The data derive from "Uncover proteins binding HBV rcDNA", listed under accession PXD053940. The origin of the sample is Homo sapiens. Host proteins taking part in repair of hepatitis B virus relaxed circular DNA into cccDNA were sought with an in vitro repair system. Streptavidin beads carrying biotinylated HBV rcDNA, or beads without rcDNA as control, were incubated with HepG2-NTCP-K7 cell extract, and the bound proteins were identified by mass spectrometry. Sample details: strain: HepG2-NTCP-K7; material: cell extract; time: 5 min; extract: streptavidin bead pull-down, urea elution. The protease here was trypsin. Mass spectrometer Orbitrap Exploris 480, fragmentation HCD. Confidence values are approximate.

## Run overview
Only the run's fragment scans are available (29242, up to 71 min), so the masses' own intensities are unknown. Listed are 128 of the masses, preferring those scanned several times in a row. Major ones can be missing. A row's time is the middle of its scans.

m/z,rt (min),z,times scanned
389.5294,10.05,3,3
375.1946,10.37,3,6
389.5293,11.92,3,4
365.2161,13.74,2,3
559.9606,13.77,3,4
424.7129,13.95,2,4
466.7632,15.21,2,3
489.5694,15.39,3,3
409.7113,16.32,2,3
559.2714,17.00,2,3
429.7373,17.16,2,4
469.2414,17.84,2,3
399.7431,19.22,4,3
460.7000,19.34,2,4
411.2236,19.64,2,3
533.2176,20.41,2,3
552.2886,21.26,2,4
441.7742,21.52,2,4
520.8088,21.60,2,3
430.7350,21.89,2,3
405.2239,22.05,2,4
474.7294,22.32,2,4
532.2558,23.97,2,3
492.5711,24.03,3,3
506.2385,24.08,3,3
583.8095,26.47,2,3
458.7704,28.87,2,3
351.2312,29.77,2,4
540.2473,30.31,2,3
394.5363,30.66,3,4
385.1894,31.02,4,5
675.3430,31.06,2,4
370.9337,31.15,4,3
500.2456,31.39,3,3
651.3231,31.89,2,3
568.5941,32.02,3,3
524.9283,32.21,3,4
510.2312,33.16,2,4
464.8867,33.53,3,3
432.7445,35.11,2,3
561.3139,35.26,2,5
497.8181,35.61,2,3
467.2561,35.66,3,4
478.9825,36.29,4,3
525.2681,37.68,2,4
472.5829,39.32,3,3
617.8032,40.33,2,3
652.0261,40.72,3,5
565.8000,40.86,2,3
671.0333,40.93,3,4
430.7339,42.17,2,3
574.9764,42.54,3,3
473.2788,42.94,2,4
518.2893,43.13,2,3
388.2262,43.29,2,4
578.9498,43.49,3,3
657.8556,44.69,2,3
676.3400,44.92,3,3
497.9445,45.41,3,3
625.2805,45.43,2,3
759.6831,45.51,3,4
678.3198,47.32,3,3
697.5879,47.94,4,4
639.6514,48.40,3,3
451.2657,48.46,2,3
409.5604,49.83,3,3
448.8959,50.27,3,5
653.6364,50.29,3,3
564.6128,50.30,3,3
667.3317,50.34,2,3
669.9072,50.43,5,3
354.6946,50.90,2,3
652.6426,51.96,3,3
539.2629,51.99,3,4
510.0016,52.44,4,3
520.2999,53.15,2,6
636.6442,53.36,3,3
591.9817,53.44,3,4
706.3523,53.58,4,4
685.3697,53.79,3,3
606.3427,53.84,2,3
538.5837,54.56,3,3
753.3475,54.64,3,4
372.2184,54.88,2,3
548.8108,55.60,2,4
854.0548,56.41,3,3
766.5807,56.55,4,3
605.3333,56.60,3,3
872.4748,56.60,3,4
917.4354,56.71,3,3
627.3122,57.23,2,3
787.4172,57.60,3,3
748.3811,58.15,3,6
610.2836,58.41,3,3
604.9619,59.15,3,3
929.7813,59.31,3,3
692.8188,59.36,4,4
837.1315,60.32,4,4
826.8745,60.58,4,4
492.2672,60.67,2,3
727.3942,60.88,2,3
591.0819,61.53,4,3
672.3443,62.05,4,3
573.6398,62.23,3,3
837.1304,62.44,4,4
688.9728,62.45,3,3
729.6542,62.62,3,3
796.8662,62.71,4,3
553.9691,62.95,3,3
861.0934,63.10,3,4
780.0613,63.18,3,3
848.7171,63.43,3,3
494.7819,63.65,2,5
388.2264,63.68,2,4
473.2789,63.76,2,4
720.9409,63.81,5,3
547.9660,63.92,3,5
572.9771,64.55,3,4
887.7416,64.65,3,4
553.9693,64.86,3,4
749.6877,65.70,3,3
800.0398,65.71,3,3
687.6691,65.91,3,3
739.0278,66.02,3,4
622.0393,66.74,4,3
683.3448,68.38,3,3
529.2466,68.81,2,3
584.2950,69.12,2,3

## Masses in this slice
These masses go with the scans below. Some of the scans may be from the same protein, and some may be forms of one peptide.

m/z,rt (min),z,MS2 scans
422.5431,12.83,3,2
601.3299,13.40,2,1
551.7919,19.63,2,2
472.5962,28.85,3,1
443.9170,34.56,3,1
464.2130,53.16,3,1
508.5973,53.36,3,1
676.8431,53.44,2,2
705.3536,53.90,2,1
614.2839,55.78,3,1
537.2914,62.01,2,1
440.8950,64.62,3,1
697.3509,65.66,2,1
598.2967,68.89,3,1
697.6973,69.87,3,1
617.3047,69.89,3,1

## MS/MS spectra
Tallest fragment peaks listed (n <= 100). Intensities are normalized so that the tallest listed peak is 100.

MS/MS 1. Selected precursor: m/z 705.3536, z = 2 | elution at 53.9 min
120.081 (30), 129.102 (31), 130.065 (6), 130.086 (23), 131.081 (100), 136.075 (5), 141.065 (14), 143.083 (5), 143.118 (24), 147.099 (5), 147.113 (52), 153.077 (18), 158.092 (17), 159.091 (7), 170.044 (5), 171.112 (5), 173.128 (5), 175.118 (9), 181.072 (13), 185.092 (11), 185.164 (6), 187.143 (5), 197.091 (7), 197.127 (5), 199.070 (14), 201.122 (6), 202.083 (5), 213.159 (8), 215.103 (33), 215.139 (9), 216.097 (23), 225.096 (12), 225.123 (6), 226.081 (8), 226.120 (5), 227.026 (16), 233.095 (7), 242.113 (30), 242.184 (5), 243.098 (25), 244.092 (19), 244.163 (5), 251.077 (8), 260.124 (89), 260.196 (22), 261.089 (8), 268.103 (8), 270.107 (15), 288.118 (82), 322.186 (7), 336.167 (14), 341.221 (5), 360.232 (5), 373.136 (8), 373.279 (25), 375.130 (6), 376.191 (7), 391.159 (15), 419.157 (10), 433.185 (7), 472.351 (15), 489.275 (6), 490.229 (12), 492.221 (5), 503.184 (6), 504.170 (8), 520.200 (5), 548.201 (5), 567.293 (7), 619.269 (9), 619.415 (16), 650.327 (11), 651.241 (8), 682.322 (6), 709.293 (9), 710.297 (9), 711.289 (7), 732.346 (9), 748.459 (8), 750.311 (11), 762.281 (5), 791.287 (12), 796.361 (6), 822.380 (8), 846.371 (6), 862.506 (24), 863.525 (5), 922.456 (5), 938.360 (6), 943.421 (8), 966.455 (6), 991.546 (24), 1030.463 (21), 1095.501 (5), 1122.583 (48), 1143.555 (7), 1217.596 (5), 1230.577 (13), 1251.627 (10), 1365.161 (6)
Likeliest peptide: [Carbamidomethyl]-TEMENEFVLIK - fairly confident, 85%; alternatively other - doubtful, 15%
Source protein: Keratin, type II cytoskeletal 8 (KRT8, P05787) (or a close relative)
Interpreted peaks: 147.113 [y1], 260.196 [y2], 373.279 [y3], 472.351 [y4], 619.415 [y5], 748.459 [y6], 862.506 [y7], 991.546 [y8], 1122.583 [y9], 1251.627 [y10], 288.118 [b2], 419.157 [b3], 548.201 [b4], 791.287 [b6], 938.360 [b7], 129.102 [y1-H2O], 130.086 [y1-NH3], 242.184 [y2-H2O], 270.107 [b2-H2O], 131.081 [a1], 260.124 [a2], 391.159 [a3], 185.164 [int VL-CO], 213.159 [int VL], 216.097 [int EN-CO], 226.081 [int EN-H2O], 233.095 [int EM-CO], 244.092 [int EN], 261.089 [int EM], 373.136 [int ENE], 375.130 [int MEN], 490.229 [int NEFV], 520.200 [int ENEF], 120.081 [imm F]

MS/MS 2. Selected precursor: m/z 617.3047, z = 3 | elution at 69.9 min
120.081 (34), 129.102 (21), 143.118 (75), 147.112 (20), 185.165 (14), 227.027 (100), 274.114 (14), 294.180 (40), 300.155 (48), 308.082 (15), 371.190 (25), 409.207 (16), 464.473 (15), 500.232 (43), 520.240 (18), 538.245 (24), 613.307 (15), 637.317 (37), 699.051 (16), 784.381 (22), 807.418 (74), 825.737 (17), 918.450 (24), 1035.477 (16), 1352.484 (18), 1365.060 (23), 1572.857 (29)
Likeliest peptide: [Carbamidomethyl]-LEAELGNMQGLVEDFK - leaning, 75%; alternatively other - doubtful, 25%
Source protein: Keratin, type II cytoskeletal 8 (KRT8, P05787) (or a close relative), if the peptide is right
Interpreted peaks: 147.112 [y1], 294.180 [y2], 409.207 [y3], 538.245 [y4], 637.317 [y5], 807.418 [y7], 300.155 [b2], 371.190 [b3], 500.232 [b4], 784.381 [b7], 129.102 [y1-H2O], 520.240 [y4-H2O], 918.450 [y8-NH3], 143.118 [a1], 120.081 [imm F]

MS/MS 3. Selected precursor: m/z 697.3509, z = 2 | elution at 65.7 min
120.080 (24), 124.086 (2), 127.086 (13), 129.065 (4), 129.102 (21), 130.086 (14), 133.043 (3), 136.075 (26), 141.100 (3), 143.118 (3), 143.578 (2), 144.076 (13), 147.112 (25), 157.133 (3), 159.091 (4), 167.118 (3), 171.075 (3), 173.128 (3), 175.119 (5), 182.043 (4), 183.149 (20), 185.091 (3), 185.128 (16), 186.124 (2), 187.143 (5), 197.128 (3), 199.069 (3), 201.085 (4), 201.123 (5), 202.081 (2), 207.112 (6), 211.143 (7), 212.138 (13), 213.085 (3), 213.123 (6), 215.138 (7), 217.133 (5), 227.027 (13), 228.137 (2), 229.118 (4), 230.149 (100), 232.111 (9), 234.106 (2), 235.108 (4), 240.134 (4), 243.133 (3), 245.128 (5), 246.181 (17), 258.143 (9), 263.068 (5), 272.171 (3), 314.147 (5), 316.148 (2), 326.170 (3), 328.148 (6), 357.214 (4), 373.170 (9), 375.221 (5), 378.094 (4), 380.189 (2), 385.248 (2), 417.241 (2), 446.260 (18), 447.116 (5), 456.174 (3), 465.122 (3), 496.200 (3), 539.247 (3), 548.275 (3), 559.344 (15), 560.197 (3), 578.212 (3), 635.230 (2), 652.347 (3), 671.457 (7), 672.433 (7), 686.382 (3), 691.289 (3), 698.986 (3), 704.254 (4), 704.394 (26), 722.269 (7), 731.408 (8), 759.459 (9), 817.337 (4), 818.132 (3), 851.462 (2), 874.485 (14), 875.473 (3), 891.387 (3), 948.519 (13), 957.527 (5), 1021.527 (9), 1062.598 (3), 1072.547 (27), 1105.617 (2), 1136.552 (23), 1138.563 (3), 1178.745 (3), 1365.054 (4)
Likeliest peptide: [Carbamidomethyl]-SLDM[Oxidation]DSIIAEVK - leaning, 70%; alternatively other - doubtful, 30%
Source protein: Keratin, type II cytoskeletal 8 (KRT8, P05787) (or a close relative), if the peptide is right
Interpreted peaks: 147.112 [y1], 246.181 [y2], 375.221 [y3], 446.260 [y4], 559.344 [y5], 672.433 [y6], 759.459 [y7], 874.485 [y8], 1021.527 [y9], 1136.552 [y10], 258.143 [b2], 373.170 [b3], 635.230 [b5], 722.269 [b6], 129.102 [y1-H2O], 130.086 [y1-NH3], 357.214 [y3-H2O], 957.527 [y9-CH4SO], 1072.547 [y10-CH4SO], 240.134 [b2-H2O], 704.254 [b6-H2O], 817.337 [b7-H2O], 230.149 [a2], 316.148 [int DSI], 378.094 [int DM[Oxidation]D]

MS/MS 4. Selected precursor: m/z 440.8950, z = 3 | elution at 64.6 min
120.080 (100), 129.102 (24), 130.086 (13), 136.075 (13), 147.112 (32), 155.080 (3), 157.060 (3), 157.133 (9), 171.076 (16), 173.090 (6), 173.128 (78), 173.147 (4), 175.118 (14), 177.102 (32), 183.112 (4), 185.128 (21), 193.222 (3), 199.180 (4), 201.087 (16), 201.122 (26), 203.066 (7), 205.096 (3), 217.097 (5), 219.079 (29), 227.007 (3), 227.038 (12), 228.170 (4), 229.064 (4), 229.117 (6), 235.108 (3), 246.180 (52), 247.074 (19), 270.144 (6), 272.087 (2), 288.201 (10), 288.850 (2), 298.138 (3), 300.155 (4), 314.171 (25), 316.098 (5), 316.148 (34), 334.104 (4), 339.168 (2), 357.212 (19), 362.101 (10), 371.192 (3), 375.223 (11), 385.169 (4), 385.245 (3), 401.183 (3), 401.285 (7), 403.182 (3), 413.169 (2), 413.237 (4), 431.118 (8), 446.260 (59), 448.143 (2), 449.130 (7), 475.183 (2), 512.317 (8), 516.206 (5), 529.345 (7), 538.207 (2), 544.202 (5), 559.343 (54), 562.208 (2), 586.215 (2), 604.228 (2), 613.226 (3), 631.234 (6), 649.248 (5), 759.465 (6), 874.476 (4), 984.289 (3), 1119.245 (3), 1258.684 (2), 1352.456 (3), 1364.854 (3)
Likeliest peptide: SLDMDSIIAEVK - confident, 99%
Source protein: Keratin, type II cytoskeletal 8 (KRT8, P05787) (or a close relative)
Interpreted peaks: 147.112 [y1], 246.180 [y2], 375.223 [y3], 446.260 [y4], 559.343 [y5], 759.465 [y7], 201.122 [b2], 316.148 [b3], 649.248 [b6], 129.102 [y1-H2O], 130.086 [y1-NH3], 228.170 [y2-H2O], 357.212 [y3-H2O], 183.112 [b2-H2O], 298.138 [b3-H2O], 544.202 [b5-H2O], 631.234 [b6-H2O], 173.128 [a2], 157.133 [int IA-CO], 173.090 [int AE-CO], 185.128 [int IA], 201.087 [int AE], 203.066 [int DS], 219.079 [int DM-CO], 229.117 [int LD], 247.074 [int DM], 300.155 [int AEV], 314.171 [int IAE], 316.098 [int MDS-H2O], 334.104 [int MDS], 362.101 [int DMD], 385.245 [int SIIA], 413.237 [int IAEV], 449.130 [int DMDS], 475.183 [int LDMD]

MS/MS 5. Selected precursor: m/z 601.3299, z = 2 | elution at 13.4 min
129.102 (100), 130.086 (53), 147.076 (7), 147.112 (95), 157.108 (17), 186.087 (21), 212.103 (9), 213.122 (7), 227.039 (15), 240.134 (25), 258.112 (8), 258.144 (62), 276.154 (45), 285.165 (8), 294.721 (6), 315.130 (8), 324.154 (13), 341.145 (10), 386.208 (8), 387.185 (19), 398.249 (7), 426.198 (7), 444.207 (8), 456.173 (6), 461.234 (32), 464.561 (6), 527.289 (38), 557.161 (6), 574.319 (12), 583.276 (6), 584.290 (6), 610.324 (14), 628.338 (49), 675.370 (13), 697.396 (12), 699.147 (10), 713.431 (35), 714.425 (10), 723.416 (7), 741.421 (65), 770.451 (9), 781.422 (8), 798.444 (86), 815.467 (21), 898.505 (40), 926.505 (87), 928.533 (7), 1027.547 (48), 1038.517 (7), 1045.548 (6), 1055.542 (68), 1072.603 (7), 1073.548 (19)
Likeliest peptide: RQLETLGQEK - confident, 99%
Source protein: Keratin, type II cytoskeletal 8 (KRT8, P05787) (or a close relative)
Interpreted peaks: 147.112 [y1], 276.154 [y2], 461.234 [y4], 574.319 [y5], 675.370 [y6], 1045.548 [y9], 285.165 [b2], 398.249 [b3], 527.289 [b4], 628.338 [b5], 741.421 [b6], 798.444 [b7], 926.505 [b8], 1055.542 [b9], 129.102 [y1-H2O], 130.086 [y1-NH3], 258.144 [y2-H2O], 387.185 [y3-NH3], 444.207 [y4-NH3], 610.324 [b5-H2O], 723.416 [b6-H2O], 781.422 [b7-NH3], 1038.517 [b9-NH3], 713.431 [a6], 770.451 [a7], 898.505 [a8], 1027.547 [a9], 186.087 [int GQ], 315.130 [int GQE]

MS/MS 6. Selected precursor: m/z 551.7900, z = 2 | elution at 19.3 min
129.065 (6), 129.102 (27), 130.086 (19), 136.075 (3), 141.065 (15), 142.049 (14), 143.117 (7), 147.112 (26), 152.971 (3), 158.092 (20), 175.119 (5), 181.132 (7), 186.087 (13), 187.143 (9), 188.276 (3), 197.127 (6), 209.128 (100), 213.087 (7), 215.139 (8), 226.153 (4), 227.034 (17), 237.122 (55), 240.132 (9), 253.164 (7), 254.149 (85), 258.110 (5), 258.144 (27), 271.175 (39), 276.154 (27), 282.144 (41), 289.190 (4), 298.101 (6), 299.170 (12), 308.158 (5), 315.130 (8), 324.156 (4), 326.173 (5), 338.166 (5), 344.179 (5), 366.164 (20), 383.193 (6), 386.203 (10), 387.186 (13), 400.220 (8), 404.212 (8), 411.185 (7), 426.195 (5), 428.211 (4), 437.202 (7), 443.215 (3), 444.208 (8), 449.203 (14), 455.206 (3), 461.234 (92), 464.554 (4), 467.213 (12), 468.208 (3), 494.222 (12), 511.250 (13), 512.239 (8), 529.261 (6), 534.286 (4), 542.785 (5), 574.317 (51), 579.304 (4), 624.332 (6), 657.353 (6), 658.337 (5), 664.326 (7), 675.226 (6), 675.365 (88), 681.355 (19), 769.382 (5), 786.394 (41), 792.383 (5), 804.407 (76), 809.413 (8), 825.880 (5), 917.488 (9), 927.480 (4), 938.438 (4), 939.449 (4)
Relative to scan 5, this peptide measures about 99.08 Da lighter. Recurring here: scan 5's y1, y2, y4, y5 and y6. Moved by the same mass: scan 5's b2 to 186.087 (b1 here), b3 to 299.170 (b2 here), b4 to 428.211 (b3 here), b5 to 529.261 (b4 here).
Likeliest peptide: [Carbamidomethyl]-QLETLGQEK - fairly confident, 90%
Source protein: Keratin, type II cytoskeletal 8 (KRT8, P05787) (or a close relative)
Interpreted peaks: 147.112 [y1], 276.154 [y2], 404.212 [y3], 461.234 [y4], 574.317 [y5], 675.365 [y6], 804.407 [y7], 917.488 [y8], 186.087 [b1], 299.170 [b2], 428.211 [b3], 529.261 [b4], 129.102 [y1-H2O], 130.086 [y1-NH3], 258.144 [y2-H2O], 386.203 [y3-H2O], 387.186 [y3-NH3], 444.208 [y4-NH3], 657.353 [y6-H2O], 658.337 [y6-NH3], 786.394 [y7-H2O], 282.144 [b2-NH3], 411.185 [b3-NH3], 511.250 [b4-H2O], 624.332 [b5-H2O], 681.355 [b6-H2O], 809.413 [b7-H2O], 158.092 [a1], 271.175 [a2], 400.220 [a3], 542.785 [precursor-H2O++], 187.143 [int TL-CO], 197.127 [int TL-H2O], 215.139 [int TL], 315.130 [int GQE], 344.179 [int LET]

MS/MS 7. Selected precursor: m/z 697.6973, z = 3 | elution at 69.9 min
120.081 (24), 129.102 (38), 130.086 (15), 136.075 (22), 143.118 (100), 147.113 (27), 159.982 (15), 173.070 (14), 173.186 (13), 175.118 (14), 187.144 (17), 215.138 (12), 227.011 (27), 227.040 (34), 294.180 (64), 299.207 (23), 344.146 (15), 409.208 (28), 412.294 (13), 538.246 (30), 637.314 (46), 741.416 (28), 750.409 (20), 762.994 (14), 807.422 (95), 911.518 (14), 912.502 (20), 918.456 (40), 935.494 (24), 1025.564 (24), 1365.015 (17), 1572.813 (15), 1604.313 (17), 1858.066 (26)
Likeliest peptide: [Carbamidomethyl]-LKLEAELGNMQGLVEDFK - leaning, 70%; alternatively LK[Carbamidomethyl]LEAELGNMQGLVEDFK - doubtful, 5%; alternatively other - doubtful, 25%
Source protein: Keratin, type II cytoskeletal 8 (KRT8, P05787) (or a close relative), if the peptide is right
Interpreted peaks for the leading candidate: 147.113 [y1], 294.180 [y2], 409.208 [y3], 538.246 [y4], 637.314 [y5], 750.409 [y6], 807.422 [y7], 935.494 [y8], 299.207 [b2], 412.294 [b3], 741.416 [b6], 911.518 [b8], 1025.564 [b9], 129.102 [y1-H2O], 130.086 [y1-NH3], 918.456 [y8-NH3], 143.118 [a1], 344.146 [int VED], 120.081 [imm F]

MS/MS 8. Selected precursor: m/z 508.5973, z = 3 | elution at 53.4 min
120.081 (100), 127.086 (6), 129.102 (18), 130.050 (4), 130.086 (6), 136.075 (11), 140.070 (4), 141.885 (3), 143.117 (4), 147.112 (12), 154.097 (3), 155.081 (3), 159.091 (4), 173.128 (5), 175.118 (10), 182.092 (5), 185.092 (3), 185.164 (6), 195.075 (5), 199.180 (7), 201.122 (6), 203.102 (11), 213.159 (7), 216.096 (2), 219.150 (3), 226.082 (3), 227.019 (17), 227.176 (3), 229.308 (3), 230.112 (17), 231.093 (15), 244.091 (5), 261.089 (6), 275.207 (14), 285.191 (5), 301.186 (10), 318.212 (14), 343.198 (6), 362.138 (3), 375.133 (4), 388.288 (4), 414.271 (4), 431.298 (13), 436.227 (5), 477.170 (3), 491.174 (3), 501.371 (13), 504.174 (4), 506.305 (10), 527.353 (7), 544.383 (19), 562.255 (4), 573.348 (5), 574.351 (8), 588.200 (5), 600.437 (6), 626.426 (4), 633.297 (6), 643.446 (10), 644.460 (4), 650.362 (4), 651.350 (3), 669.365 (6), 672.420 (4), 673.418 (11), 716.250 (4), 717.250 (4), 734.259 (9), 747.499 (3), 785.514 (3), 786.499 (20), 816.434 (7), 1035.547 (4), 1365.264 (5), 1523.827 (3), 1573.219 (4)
Likeliest peptide: TEMENEFVLIK[Carbamyl]K - fairly confident, 90%
Source protein: Keratin, type II cytoskeletal 8 (KRT8, P05787) (or a close relative)
Interpreted peaks: 147.112 [y1], 318.212 [y2], 431.298 [y3], 544.383 [y4], 643.446 [y5], 231.093 [b2], 362.138 [b3], 491.174 [b4], 734.259 [b6], 129.102 [y1-H2O], 130.086 [y1-NH3], 301.186 [y2-NH3], 414.271 [y3-NH3], 527.353 [y4-NH3], 626.426 [y5-NH3], 588.200 [b5-NH3], 716.250 [b6-H2O], 717.250 [b6-NH3], 203.102 [a2], 185.164 [int VL-CO], 199.180 [int LI-CO], 213.159 [int VL], 216.096 [int EN-CO], 226.082 [int EN-H2O], 227.176 [int LI], 244.091 [int EN], 261.089 [int EM], 285.191 [int IK[Carbamyl]], 375.133 [int MEN], 504.174 [int EMEN], 120.081 [imm F]

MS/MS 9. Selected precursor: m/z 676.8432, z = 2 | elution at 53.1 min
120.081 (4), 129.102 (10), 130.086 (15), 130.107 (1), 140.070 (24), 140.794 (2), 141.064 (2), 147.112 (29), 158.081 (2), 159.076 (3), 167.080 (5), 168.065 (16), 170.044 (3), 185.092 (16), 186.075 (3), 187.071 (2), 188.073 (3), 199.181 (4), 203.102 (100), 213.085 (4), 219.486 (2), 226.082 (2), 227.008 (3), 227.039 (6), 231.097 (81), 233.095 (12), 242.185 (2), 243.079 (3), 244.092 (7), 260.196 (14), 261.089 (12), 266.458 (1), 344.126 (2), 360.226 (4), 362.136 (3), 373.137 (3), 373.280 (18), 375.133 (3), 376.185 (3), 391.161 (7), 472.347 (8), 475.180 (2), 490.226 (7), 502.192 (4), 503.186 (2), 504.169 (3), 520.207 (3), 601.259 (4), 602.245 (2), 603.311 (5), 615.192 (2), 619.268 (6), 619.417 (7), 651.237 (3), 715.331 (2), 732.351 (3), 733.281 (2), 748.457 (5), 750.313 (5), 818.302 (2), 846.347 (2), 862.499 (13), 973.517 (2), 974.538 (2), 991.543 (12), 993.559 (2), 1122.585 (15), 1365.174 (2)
Compared with scan 1, this peptide measures about 57.02 Da lighter. The peaks in common include scan 1's y2, y3, y4, y5, y6, y7, y8 and y9. Shifted by that mass: scan 1's b2 to 231.097, b3 to 362.136.
Likeliest peptide: TEMENEFVLIK - confident, 99%
Source protein: Keratin, type II cytoskeletal 8 (KRT8, P05787) (or a close relative)
Interpreted peaks: 147.112 [y1], 260.196 [y2], 373.280 [y3], 472.347 [y4], 619.417 [y5], 748.457 [y6], 862.499 [y7], 991.543 [y8], 1122.585 [y9], 231.097 [b2], 362.136 [b3], 129.102 [y1-H2O], 130.086 [y1-NH3], 242.185 [y2-H2O], 213.085 [b2-H2O], 344.126 [b3-H2O], 203.102 [a2], 226.082 [int EN-H2O], 233.095 [int EM-CO], 243.079 [int EM-H2O], 244.092 [int EN], 261.089 [int EM], 360.226 [int FVL], 373.137 [int ENE], 375.133 [int MEN], 376.185 [int EFV], 391.161 [int NEF], 490.226 [int NEFV], 120.081 [imm F], 130.107 [y1-H2O isotope]

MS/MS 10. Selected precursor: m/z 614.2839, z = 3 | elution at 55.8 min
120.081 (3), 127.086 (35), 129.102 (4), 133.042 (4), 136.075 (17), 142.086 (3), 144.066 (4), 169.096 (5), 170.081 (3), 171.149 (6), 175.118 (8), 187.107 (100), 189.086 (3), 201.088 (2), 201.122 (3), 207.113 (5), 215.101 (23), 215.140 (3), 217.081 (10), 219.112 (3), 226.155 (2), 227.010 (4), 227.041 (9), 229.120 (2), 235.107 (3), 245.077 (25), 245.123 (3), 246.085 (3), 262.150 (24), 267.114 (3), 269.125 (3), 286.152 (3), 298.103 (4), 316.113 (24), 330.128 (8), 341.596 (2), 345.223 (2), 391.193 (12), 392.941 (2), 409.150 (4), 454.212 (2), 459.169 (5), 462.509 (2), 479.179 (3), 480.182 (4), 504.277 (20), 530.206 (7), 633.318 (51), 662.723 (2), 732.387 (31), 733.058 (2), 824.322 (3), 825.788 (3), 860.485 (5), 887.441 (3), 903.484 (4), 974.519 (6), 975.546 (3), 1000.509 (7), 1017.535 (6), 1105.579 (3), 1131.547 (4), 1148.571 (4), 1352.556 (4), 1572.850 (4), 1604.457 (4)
Likeliest peptide: DVDEAYMNK[Carbamyl]VELESR - fairly confident, 90%
Source protein: Keratin, type II cytoskeletal 8 (KRT8, P05787) (or a close relative)
Interpreted peaks: 175.118 [y1], 262.150 [y2], 391.193 [y3], 504.277 [y4], 633.318 [y5], 732.387 [y6], 903.484 [y7], 1017.535 [y8], 1148.571 [y9], 215.101 [b2], 330.128 [b3], 459.169 [b4], 530.206 [b5], 824.322 [b7], 245.123 [y2-NH3], 1000.509 [y8-NH3], 1131.547 [y9-NH3], 187.107 [a2], 189.086 [int ES-CO], 201.088 [int EA], 207.113 [int AY-CO], 217.081 [int ES], 235.107 [int AY], 245.077 [int DE], 286.152 [int NK[Carbamyl]], 298.103 [int DEA-H2O], 316.113 [int DEA], 409.150 [int YMN], 479.179 [int DEAY], 136.075 [imm Y]

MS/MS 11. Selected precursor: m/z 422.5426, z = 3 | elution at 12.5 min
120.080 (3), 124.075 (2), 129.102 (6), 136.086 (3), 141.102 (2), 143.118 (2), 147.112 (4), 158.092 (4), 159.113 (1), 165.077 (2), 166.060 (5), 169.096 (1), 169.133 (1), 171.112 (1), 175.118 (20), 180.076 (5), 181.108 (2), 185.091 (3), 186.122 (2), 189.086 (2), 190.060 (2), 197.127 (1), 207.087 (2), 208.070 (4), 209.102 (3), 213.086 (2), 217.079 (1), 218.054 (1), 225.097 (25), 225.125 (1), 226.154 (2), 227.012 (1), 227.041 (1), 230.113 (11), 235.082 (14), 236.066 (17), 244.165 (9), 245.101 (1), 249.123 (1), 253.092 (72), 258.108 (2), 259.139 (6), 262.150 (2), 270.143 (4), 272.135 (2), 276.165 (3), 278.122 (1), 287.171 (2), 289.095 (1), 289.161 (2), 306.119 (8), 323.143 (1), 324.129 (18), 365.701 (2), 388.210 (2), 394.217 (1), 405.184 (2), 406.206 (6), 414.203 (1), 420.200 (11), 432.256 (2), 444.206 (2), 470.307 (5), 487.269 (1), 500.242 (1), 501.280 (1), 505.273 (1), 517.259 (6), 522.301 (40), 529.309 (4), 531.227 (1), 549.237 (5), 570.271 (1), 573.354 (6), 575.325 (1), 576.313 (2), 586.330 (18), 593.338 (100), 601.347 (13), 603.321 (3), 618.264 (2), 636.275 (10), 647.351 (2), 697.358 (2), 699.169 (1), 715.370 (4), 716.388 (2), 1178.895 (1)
Likeliest peptide: [Carbamidomethyl]-TKTEISEMNR - doubtful, 20%; alternatively TK[Carbamidomethyl]TEISEMNR - doubtful, 15%; alternatively other - leaning, 65%
Source protein: Keratin, type II cytoskeletal 8 (KRT8, P05787) (or a close relative), if the peptide is right
Interpreted peaks for the leading candidate: 175.118 [y1], 289.161 [y2], 420.200 [y3], 549.237 [y4], 636.275 [y5], 287.171 [b2], 517.259 [b4], 158.092 [y1-NH3], 272.135 [y2-NH3], 531.227 [y4-H2O], 618.264 [y5-H2O], 270.143 [b2-NH3]

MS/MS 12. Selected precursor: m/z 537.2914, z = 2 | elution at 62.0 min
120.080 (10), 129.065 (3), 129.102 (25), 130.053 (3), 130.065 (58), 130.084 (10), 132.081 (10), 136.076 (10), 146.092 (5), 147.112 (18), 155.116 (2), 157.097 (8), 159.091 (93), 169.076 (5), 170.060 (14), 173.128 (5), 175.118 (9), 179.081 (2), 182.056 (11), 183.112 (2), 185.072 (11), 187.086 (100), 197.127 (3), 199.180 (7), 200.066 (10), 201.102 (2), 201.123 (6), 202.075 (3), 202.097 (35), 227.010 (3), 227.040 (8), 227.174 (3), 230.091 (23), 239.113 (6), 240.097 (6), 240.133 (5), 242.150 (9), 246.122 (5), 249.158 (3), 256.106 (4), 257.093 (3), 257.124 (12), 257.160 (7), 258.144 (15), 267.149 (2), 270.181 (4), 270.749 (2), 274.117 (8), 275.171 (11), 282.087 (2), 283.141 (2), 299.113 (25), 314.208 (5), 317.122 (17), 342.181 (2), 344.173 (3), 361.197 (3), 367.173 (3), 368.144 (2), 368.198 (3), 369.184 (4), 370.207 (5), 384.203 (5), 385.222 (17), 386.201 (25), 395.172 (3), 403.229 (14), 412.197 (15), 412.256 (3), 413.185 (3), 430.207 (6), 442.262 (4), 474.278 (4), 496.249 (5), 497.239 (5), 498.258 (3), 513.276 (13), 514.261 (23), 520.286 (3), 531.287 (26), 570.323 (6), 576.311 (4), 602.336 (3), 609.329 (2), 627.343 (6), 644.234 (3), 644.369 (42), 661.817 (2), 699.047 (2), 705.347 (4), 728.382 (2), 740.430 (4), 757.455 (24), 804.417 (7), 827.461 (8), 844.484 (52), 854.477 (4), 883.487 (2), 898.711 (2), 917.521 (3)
Likeliest peptide: [Carbamyl]-WSLLQQQK - fairly confident, 90%
Source protein: Keratin, type II cytoskeletal 8 (KRT8, P05787) (or a close relative)
Interpreted peaks: 147.112 [y1], 275.171 [y2], 403.229 [y3], 531.287 [y4], 644.369 [y5], 757.455 [y6], 844.484 [y7], 230.091 [b1], 317.122 [b2], 430.207 [b3], 129.102 [y1-H2O], 130.084 [y1-NH3], 257.160 [y2-H2O], 258.144 [y2-NH3], 386.201 [y3-NH3], 513.276 [y4-H2O], 514.261 [y4-NH3], 627.343 [y5-NH3], 740.430 [y6-NH3], 827.461 [y7-NH3], 299.113 [b2-H2O], 412.197 [b3-H2O], 202.097 [a1], 173.128 [int SL-CO], 183.112 [int SL-H2O], 199.180 [int LL-CO], 201.123 [int SL], 227.174 [int LL], 242.150 [int LQ], 257.124 [int QQ], 314.208 [int SLL], 370.207 [int LQQ], 442.262 [int SLLQ], 159.091 [imm W]

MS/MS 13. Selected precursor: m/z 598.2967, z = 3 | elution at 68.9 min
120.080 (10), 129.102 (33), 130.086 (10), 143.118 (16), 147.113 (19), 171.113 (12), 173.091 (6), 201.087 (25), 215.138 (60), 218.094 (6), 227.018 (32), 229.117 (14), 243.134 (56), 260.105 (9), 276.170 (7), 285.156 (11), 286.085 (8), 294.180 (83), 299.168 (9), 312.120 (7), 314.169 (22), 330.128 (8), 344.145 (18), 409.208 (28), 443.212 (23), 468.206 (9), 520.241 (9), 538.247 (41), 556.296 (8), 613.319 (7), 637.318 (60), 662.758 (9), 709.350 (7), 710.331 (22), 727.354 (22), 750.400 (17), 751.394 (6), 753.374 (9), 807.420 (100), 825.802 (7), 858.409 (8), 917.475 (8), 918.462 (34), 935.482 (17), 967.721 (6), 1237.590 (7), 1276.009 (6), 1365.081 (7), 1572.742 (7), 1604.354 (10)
Likeliest peptide: LEAELGNMQGLVEDFK - confident, 99%
Source protein: Keratin, type II cytoskeletal 8 (KRT8, P05787) (or a close relative)
Interpreted peaks: 147.113 [y1], 294.180 [y2], 409.208 [y3], 538.247 [y4], 637.318 [y5], 750.400 [y6], 807.420 [y7], 935.482 [y8], 1237.590 [y11], 243.134 [b2], 314.169 [b3], 443.212 [b4], 556.296 [b5], 613.319 [b6], 727.354 [b7], 858.409 [b8], 129.102 [y1-H2O], 130.086 [y1-NH3], 276.170 [y2-H2O], 520.241 [y4-H2O], 917.475 [y8-H2O], 918.462 [y8-NH3], 709.350 [b7-H2O], 710.331 [b7-NH3], 215.138 [a2], 143.118 [int LG-CO], 171.113 [int LG], 173.091 [int EA-CO], 201.087 [int EA], 229.117 [int VE], 260.105 [int MQ], 285.156 [int LGN], 312.120 [int EAE-H2O], 330.128 [int EAE], 344.145 [int VED], 120.080 [imm F]

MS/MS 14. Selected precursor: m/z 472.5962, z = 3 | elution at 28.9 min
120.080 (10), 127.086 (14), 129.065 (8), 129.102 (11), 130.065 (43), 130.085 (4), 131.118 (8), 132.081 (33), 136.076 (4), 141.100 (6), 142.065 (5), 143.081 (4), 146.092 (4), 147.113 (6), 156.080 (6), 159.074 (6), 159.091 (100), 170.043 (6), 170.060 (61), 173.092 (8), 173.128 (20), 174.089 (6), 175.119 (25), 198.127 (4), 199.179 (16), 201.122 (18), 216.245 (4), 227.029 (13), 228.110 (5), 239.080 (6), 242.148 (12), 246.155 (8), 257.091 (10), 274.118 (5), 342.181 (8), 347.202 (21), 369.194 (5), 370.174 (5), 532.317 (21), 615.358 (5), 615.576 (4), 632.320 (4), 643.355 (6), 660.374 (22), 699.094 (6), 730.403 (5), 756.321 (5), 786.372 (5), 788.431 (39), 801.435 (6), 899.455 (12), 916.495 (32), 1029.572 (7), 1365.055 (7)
Likeliest peptide: WSLLQQQK[Carbamidomethyl]TAR - fairly confident, 90%
Source protein: Keratin, type II cytoskeletal 8 (KRT8, P05787) (or a close relative)
Interpreted peaks: 175.119 [y1], 246.155 [y2], 347.202 [y3], 532.317 [y4], 660.374 [y5], 788.431 [y6], 916.495 [y7], 1029.572 [y8], 274.118 [b2], 643.355 [y5-NH3], 899.455 [y7-NH3], 369.194 [b3-H2O], 173.092 [int TA], 173.128 [int SL-CO], 201.122 [int SL], 242.148 [int LQ], 159.091 [imm W]

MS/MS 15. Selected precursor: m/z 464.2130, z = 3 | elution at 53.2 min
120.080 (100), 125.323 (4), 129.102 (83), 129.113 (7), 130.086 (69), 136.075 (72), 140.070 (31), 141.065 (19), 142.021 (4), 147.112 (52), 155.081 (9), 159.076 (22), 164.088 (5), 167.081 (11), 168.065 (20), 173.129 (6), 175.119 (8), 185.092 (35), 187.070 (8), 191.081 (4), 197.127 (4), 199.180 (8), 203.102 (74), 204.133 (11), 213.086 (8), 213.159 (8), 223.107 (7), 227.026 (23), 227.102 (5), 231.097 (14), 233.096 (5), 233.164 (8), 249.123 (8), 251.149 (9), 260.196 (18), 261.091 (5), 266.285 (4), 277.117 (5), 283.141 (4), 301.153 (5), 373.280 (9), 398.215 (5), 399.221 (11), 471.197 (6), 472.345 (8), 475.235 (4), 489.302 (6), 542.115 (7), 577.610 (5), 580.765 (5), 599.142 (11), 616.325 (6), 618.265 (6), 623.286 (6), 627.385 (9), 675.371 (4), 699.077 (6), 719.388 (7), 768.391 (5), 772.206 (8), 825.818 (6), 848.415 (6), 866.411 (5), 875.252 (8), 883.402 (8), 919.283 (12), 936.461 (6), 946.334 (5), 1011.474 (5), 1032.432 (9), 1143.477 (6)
Relative to scan 1, the neutral mass is about 19.08 Da lighter. Recurring here: that scan's y1, y2, y3 and y4. Shifted by that mass: that scan's b6 to 772.206, b7 to 919.283.
Likeliest peptide: TEMENEFVLIK, carrying a calcium ion in place of two protons (+37.947 Da) at an undetermined site - fairly confident, 90%
Source protein: Keratin, type II cytoskeletal 8 (KRT8, P05787) (or a close relative)
Interpreted peaks: 147.112 [y1], 260.196 [y2], 373.280 [y3], 472.345 [y4], 580.765 [y9++], 231.097 [b2], 772.206 [b6], 919.283 [b7], 129.102 [y1-H2O], 130.086 [y1-NH3], 1011.474 [y8-H2O], 213.086 [b2-H2O], 203.102 [a2], 120.080 [imm F]

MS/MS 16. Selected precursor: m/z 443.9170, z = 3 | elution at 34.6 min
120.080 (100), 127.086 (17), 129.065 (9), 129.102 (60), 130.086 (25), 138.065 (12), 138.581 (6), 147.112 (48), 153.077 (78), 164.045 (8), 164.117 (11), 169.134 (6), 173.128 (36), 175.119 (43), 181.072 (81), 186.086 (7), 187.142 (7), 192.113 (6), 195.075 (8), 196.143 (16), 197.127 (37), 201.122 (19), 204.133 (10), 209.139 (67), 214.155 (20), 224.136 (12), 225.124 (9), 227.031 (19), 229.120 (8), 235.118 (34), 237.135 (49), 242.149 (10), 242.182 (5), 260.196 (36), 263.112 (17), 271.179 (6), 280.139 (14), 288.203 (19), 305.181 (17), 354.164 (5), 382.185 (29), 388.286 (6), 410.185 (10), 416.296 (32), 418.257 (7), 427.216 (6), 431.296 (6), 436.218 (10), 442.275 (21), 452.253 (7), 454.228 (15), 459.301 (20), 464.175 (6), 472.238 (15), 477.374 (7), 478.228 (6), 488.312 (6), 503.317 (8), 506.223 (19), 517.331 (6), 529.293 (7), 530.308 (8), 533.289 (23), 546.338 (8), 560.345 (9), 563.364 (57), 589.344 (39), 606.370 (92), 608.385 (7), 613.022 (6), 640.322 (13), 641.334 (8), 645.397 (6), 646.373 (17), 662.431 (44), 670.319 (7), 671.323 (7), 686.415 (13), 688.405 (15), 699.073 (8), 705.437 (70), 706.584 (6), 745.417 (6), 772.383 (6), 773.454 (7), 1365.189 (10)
Likeliest peptide: QLETLGQEK[Carbamyl]LK - tentative, 40%; alternatively other - tentative, 60%
Source protein: Keratin, type II cytoskeletal 8 (KRT8, P05787) (or a close relative), if the peptide is right
Interpreted peaks: 147.112 [y1], 260.196 [y2], 431.296 [y3], 560.345 [y4], 745.417 [y6], 242.149 [b2], 472.238 [b4], 129.102 [y1-H2O], 130.086 [y1-NH3], 224.136 [b2-H2O], 225.124 [b2-NH3], 354.164 [b3-NH3], 454.228 [b4-H2O], 214.155 [a2]

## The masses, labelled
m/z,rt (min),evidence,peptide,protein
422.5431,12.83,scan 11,[Carbamidomethyl]-TKTEISEMNR (only a guess),"KRT8 (or a close relative), if the peptide is right"
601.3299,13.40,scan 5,RQLETLGQEK,KRT8 (or a close relative)
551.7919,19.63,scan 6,[Carbamidomethyl]-QLETLGQEK,KRT8 (or a close relative)
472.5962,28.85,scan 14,WSLLQQQK[Carbamidomethyl]TAR,KRT8 (or a close relative)
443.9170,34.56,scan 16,QLETLGQEK[Carbamyl]LK (only a guess),"KRT8 (or a close relative), if the peptide is right"
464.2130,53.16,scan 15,"TEMENEFVLIK, carrying a calcium ion in place of two protons (+37.947 Da) at an undetermined site",KRT8 (or a close relative)
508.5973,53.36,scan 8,TEMENEFVLIK[Carbamyl]K,KRT8 (or a close relative)
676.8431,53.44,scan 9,TEMENEFVLIK,KRT8 (or a close relative)
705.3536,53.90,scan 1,[Carbamidomethyl]-TEMENEFVLIK,KRT8 (or a close relative)
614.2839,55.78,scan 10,DVDEAYMNK[Carbamyl]VELESR,KRT8 (or a close relative)
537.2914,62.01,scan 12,[Carbamyl]-WSLLQQQK,KRT8 (or a close relative)
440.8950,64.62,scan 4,SLDMDSIIAEVK,KRT8 (or a close relative)
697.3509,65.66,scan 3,[Carbamidomethyl]-SLDM[Oxidation]DSIIAEVK (uncertain),"KRT8 (or a close relative), if the peptide is right"
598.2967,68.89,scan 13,LEAELGNMQGLVEDFK,KRT8 (or a close relative)
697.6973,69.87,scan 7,[Carbamidomethyl]-LKLEAELGNMQGLVEDFK (uncertain),"KRT8 (or a close relative), if the peptide is right"
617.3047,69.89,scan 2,[Carbamidomethyl]-LEAELGNMQGLVEDFK (uncertain),"KRT8 (or a close relative), if the peptide is right"

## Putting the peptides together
- Scans 1, 4, 5, 6, 8, 9, 10, 12, 13, 14 and 15: 9 peptides of Keratin, type II cytoskeletal 8 (KRT8, P05787). These scans cover residues 123-133, 149-158, 161-176, 187-213 and 253-264 of its 483 residues. Scans 2, 3, 7, 11 and 16 may belong here too.